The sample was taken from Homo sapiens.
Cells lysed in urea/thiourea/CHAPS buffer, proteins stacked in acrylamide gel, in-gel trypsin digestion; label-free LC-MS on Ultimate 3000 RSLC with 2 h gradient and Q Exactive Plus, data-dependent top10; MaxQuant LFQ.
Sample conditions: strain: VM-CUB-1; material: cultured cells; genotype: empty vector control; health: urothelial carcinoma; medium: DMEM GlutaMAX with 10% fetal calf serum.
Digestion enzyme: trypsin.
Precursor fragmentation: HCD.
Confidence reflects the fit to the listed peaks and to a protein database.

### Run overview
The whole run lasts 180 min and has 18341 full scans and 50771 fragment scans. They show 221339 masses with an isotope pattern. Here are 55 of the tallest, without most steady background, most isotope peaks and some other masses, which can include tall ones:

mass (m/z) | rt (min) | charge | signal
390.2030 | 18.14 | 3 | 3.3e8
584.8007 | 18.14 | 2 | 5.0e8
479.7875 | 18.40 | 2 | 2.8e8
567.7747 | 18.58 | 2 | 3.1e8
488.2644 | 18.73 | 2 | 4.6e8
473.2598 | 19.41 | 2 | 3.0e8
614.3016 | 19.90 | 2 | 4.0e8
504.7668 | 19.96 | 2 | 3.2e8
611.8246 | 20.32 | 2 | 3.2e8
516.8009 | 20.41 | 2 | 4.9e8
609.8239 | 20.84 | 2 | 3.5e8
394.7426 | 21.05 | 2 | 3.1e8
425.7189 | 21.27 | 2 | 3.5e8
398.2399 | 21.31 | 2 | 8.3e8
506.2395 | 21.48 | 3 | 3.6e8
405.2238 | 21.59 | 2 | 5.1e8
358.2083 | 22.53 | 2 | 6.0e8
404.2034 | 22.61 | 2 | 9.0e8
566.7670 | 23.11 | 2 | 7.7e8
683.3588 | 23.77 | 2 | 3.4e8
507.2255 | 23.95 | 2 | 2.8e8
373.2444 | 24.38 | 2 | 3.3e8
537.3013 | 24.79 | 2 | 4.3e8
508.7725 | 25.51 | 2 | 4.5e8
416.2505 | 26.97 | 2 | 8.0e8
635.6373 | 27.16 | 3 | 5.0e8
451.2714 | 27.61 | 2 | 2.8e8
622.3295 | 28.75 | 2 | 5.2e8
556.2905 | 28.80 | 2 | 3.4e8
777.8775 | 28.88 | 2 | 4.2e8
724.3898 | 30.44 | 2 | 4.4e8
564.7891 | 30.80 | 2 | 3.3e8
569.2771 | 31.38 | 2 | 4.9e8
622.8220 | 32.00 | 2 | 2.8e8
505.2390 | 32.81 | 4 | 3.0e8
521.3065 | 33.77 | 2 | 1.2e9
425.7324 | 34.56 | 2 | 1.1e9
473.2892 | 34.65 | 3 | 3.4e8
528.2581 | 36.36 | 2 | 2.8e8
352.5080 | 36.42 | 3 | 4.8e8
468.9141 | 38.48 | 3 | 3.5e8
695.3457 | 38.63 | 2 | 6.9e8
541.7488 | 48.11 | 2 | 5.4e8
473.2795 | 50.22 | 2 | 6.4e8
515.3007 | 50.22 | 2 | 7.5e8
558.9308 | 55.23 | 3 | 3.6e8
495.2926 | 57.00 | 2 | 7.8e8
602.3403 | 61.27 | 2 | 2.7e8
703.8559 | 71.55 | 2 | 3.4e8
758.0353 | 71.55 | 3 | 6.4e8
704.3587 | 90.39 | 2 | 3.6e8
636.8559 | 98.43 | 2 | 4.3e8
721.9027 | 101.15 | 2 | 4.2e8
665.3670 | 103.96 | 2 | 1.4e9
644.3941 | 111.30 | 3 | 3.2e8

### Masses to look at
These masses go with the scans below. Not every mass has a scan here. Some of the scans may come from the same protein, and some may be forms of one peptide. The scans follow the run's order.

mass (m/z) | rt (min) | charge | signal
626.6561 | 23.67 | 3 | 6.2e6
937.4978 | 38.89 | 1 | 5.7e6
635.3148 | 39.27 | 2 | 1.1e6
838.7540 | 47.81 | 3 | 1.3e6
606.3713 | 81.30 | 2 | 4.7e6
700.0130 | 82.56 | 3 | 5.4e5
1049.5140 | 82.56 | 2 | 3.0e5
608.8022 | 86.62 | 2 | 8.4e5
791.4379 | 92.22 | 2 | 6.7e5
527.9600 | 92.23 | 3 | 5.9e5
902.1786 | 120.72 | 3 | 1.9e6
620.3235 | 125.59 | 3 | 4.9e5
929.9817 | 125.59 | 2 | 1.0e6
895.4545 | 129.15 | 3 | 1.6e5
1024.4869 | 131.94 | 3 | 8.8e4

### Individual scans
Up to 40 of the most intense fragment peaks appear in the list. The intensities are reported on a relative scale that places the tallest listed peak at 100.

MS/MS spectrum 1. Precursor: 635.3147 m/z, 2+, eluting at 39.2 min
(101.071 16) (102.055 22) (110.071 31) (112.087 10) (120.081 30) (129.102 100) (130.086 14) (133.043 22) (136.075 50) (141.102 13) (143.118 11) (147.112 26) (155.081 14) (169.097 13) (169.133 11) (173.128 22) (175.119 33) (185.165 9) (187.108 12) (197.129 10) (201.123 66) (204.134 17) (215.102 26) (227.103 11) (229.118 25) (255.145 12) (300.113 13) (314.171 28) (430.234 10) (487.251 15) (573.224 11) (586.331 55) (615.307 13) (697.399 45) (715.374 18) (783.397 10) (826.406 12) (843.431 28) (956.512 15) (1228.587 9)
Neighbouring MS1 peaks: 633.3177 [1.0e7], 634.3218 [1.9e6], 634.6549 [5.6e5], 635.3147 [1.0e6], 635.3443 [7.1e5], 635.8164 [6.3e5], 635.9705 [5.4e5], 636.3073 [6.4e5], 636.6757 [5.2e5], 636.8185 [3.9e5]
Matched peaks: immonium R-NH3 112.087, immonium C(cam) 133.043, y1 175.119, y2-NH3 255.145, y4 430.234, b4 573.224, y7 697.399
Likeliest peptide: C[Pyro-carbamidomethyl]LC[Carbamidomethyl]RPGLTGPR
Confidence: tentative

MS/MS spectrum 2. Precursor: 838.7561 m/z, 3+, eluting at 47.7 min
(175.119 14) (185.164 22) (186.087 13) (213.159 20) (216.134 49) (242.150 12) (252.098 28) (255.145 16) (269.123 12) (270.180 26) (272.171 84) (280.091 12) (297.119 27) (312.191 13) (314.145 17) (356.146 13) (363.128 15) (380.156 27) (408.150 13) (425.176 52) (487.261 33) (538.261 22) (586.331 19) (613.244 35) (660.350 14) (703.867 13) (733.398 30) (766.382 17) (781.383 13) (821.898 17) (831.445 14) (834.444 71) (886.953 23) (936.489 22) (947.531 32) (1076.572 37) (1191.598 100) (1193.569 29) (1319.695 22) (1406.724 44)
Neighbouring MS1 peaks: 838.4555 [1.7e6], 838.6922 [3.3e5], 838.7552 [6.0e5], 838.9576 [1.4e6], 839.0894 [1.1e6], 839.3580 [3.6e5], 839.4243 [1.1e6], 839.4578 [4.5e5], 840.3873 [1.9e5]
Matched peaks: y1 175.119, b4-H2O 297.119, y14²⁺ 821.898, y10 1191.598
Likeliest peptide: EGGATLARLQHDASRLDFSPDVR picked at isotope +3
Confidence: doubtful
Also possible: EGGATLARLQ[Deamidated]HDASRLDFSPDVR picked at isotope +2, doubtful; TPEDPEETQPLLGPPGGSAPRGRR, doubtful

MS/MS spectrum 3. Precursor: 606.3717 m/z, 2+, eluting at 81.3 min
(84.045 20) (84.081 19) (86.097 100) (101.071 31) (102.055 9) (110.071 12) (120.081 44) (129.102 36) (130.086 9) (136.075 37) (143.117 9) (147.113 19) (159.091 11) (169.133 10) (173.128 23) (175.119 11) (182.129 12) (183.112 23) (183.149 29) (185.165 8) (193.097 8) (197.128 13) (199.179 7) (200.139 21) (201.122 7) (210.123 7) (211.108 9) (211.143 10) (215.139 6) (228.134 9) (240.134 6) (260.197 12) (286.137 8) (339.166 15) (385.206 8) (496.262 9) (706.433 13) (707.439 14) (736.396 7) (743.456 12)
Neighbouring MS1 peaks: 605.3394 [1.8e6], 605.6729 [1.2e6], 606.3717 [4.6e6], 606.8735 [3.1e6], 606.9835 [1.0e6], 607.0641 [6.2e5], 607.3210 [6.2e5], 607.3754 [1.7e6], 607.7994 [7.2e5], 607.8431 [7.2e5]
Matched peaks: immonium Q-NH3 84.045, immonium K-NH3 84.081, immonium L/I 86.097, a1 101.071, y1-H2O 129.102, y1-NH3 130.086, y1 147.113, a2 200.139, b2-H2O 210.123, b2-NH3 211.108, b2 228.134, y2 260.197, IDG internal 286.137, b3-NH3 339.166, DGLV internal 385.206, b7-H2O 736.396, y7 743.456
Likeliest peptide: QVQIDGLVVLK
Confidence: fairly confident

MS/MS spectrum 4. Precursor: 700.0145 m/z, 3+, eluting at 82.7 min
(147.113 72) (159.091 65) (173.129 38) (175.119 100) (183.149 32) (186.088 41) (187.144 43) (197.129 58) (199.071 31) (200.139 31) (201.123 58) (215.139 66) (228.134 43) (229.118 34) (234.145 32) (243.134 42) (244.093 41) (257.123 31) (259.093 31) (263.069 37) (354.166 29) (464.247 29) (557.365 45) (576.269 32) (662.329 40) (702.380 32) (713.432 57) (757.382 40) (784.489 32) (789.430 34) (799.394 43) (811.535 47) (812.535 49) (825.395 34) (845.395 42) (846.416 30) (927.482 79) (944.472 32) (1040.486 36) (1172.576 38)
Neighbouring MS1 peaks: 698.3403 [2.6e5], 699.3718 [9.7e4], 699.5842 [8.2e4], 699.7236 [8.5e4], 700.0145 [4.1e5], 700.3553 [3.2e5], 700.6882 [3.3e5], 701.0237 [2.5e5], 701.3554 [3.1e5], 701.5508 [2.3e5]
Matched peaks: y1 147.113, b2-CH4SO 199.071, b2 263.069, b5 576.269, y5 662.329, b8-H2O 799.394, y6 825.395, y8 1040.486, b11 1172.576
Likeliest peptide: M[Oxidation]DSLLIAGQINTYC[Carbamidomethyl]QNIK
Confidence: fairly confident

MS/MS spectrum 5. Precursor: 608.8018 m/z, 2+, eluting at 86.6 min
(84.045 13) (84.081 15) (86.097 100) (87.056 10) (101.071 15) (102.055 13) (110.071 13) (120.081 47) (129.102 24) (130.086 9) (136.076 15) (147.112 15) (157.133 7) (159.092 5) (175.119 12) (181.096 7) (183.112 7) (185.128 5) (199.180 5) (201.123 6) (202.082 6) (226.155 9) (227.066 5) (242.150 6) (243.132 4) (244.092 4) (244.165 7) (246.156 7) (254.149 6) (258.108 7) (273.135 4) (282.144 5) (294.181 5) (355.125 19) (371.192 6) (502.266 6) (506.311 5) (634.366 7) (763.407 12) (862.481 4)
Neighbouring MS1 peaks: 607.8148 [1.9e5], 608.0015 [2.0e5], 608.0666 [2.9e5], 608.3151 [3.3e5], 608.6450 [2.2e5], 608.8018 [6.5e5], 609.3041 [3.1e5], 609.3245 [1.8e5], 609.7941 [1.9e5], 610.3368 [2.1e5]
Matched peaks: a1 84.045, immonium L/I 86.097, immonium Q 101.071, immonium E 102.055, immonium F 120.081, LA-CO internal 157.133, y1 175.119, LA internal 185.128, b2 227.066, DQ internal 244.092, y2 246.156, EQ internal 258.108, b3 355.125, y4 506.311, y5 634.366, y6 763.407, y7 862.481
Likeliest peptide: [Gln->pyro-Glu]-QDQVEQFLAR
Confidence: confident

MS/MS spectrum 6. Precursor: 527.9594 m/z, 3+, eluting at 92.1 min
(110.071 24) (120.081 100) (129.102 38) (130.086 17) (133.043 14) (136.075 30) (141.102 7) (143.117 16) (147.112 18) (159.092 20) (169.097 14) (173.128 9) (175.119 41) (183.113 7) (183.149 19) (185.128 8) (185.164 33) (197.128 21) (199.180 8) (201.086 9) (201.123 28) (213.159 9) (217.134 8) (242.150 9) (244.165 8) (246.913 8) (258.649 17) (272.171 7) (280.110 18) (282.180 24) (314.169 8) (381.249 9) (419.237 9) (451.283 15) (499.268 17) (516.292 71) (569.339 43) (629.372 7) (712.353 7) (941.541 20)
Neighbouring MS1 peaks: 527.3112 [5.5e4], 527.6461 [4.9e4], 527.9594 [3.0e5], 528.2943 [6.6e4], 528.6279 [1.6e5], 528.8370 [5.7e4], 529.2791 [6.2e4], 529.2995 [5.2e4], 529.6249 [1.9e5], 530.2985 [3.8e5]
Matched peaks: immonium F 120.081, PA-CO internal 141.102, PA internal 169.097, a2 173.128, y1 175.119, b2-H2O 183.113, AL internal 185.128, b2 201.123, LQ internal 242.150, y4²⁺ 258.649, b3-H2O 282.180, y3 419.237, y4-NH3 499.268, y4 516.292, y5 629.372, b7 712.353, y8 941.541
Likeliest peptide: VTVEDPALQIPPFR
Confidence: confident

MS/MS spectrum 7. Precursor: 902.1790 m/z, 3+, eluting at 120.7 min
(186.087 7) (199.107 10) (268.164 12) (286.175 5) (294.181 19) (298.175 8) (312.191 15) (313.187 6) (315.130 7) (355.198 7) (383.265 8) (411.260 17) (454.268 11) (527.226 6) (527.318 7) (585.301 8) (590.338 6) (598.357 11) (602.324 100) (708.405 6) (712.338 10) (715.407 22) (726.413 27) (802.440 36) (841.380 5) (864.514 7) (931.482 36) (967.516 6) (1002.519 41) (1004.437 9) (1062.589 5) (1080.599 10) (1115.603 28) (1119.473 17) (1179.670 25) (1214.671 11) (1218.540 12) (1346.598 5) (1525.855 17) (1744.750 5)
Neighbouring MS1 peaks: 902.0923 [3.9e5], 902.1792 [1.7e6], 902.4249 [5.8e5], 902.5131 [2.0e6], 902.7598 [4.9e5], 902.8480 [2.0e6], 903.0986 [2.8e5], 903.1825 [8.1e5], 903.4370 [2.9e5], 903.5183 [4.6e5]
Matched peaks: PT internal 199.107, b3-H2O 268.164, b3 286.175, PTL-H2O internal 294.181, VPT internal 298.175, PTL internal 312.191, ALQ internal 313.187, PGSI internal 355.198, IVPT internal 411.260, PGSIV internal 454.268, b5 527.318, y6-NH3 585.301, b6 598.357, y6 602.324, b7-H2O 708.405, y7 715.407, b7 726.413, y8 802.440, y9 931.482, b10 967.516, y10 1002.519, b11-H2O 1062.589, b11 1080.599, y11 1115.603, b12 1179.670, y12 1214.671, y15 1525.855
Likeliest peptide: LTALQAQPGSIVPTLVLAESLPGATTR
Confidence: confident

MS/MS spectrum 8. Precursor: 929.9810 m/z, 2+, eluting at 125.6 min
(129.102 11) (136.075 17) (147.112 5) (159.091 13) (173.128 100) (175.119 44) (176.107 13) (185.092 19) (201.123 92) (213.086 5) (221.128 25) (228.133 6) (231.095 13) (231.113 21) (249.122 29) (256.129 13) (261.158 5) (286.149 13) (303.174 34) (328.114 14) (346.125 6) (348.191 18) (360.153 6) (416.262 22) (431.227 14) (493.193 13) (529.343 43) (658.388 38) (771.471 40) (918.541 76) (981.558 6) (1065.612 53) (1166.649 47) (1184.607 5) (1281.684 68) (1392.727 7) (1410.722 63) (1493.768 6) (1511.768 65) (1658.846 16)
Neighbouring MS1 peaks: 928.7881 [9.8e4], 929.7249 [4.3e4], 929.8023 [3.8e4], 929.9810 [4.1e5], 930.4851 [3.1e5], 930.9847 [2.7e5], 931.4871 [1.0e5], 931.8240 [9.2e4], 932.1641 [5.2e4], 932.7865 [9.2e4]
Matched peaks: a2 173.128, y1 175.119, b2 201.123, TE-H2O internal 213.086, FT-CO internal 221.128, TE internal 231.095, FT-H2O internal 231.113, FT internal 249.122, LF internal 261.158, y2-NH3 286.149, y2 303.174, TED-H2O internal 328.114, TED internal 346.125, b3 348.191, y3 416.262, b4-H2O 431.227, FTED internal 493.193, y4 529.343, y5 658.388, y6 771.471, y7 918.541, y8 1065.612, y9 1166.649, y10 1281.684, y11-H2O 1392.727, y11 1410.722, y12-H2O 1493.768, y12 1511.768, y13 1658.846
Likeliest peptide: SLFTEDTFFLELIQR
Confidence: confident

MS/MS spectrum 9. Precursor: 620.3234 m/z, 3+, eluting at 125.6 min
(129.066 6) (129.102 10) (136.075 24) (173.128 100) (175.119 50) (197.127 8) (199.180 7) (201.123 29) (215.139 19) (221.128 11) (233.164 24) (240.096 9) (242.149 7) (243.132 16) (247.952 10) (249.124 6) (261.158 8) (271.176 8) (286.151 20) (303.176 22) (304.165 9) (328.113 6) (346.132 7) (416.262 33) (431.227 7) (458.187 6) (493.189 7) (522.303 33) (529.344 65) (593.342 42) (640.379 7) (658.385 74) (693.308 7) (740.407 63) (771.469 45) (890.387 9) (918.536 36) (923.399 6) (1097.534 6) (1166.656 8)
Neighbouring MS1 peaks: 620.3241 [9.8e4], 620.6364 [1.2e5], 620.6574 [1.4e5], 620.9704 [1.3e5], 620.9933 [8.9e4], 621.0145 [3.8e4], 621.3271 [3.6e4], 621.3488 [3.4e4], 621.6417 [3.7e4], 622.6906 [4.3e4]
Same neutral mass as scan 8, at another charge and at about the same time. Recurring here: scan 8's y1, y2, y3, y4, y5, y6, y7 and y9.
Matched peaks: a2 173.128, y1 175.119, b2 201.123, LE-CO internal 215.139, FT-CO internal 221.128, LF-CO internal 233.164, IQ internal 242.149, LE internal 243.132, FT internal 249.124, LF internal 261.158, y2-NH3 286.151, y2 303.176, y3 416.262, b4-H2O 431.227, FTED internal 493.189, y4 529.344, y5-H2O 640.379, y5 658.385, b6 693.308, y6 771.469, y7 918.536, y9 1166.656
Likeliest peptide: SLFTEDTFFLELIQR
Confidence: confident
Likely also present: FGVEQDVDMVFASFIR (3+), giving b3 304.165, y4 522.303, y5 593.342, y6 740.407, b8 890.387

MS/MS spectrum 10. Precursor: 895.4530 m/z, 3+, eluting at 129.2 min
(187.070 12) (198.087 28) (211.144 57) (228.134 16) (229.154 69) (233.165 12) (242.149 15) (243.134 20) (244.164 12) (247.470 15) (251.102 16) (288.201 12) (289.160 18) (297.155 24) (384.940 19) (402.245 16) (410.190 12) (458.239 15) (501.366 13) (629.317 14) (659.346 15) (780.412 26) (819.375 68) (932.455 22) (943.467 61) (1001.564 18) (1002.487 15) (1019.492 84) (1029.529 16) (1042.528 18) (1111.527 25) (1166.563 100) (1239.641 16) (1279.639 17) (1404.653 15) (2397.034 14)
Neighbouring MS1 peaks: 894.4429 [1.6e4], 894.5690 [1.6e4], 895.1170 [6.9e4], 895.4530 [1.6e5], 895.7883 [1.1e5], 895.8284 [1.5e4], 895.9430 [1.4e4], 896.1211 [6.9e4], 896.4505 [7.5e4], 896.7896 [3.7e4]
Matched peaks: b2 211.144, VQ internal 228.134, EI internal 243.134, y2 289.160, PAQ internal 297.155, y3 402.245, y6²⁺ 410.190, y5 659.346, b7 780.412, y6 819.375, y7 932.455, b8 943.467, y8 1019.492, b9 1042.528, y9 1166.563, y10 1279.639
Likeliest peptide: LPAQPSWYVQSFLFSLC[Carbamidomethyl]QEINR picked at isotope +1
Confidence: confident

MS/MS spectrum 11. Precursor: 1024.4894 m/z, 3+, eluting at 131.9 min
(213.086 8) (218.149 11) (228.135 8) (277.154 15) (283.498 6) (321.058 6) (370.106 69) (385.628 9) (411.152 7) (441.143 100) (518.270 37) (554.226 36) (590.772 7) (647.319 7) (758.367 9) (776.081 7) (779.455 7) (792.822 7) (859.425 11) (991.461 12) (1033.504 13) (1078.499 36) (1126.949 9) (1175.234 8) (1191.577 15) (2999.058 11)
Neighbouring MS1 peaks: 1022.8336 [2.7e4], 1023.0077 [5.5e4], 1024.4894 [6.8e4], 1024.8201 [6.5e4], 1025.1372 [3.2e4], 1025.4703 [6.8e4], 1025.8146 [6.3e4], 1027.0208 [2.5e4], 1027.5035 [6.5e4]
Matched peaks: y2 218.149, b2 277.154, y4 518.270, y5 647.319, y8 991.461, b10 1033.504, y9 1078.499, y10 1191.577
Likeliest peptide: YLLGATEN[Deamidated]GILC[Carbamidomethyl]C[Carbamidomethyl]WNLLSC[Carbamidomethyl]ALEWNAK picked at isotope +1
Confidence: fairly confident

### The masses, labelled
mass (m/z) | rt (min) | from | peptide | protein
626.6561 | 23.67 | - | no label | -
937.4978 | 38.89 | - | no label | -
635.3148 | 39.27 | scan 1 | C[Pyro-carbamidomethyl]LC[Carbamidomethyl]RPGLTGPR (only a guess) | LAMB3, if the peptide is right
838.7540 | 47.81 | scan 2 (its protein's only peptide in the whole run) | EGGATLARLQHDASRLDFSPDVR picked at isotope +3 (only a guess) | KIAA1755, if the peptide is right (rests on one peptide)
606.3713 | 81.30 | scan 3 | QVQIDGLVVLK | EIF3H
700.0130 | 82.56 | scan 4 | M[Oxidation]DSLLIAGQINTYC[Carbamidomethyl]QNIK | EIF3H
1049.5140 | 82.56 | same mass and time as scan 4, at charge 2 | M[Oxidation]DSLLIAGQINTYC[Carbamidomethyl]QNIK | EIF3H
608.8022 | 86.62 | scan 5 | [Gln->pyro-Glu]-QDQVEQFLAR | HPDL
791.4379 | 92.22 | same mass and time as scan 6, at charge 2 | VTVEDPALQIPPFR | AQR
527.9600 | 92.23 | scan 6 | VTVEDPALQIPPFR | AQR
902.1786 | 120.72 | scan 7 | LTALQAQPGSIVPTLVLAESLPGATTR | HPDL
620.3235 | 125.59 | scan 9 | SLFTEDTFFLELIQR | HPDL
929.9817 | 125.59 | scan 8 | SLFTEDTFFLELIQR | HPDL
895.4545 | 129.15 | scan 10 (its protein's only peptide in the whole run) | LPAQPSWYVQSFLFSLC[Carbamidomethyl]QEINR picked at isotope +1 | COG1 (rests on one peptide)
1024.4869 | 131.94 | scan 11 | YLLGATEN[Deamidated]GILC[Carbamidomethyl]C[Carbamidomethyl]WNLLSC[Carbamidomethyl]ALEWNAK picked at isotope +1 | WDR75

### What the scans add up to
- Scans 3 and 4: 2 peptides of Eukaryotic translation initiation factor 3 subunit H (EIF3H, O15372). These scans cover residues 38-48 and 314-331 of its 352 residues.
- Scans 5, 7, 8 and 9: 3 peptides of 4-hydroxyphenylpyruvate dioxygenase-like protein (HPDL, Q96IR7). These scans cover residues 214-250 and 329-343 of its 371 residues.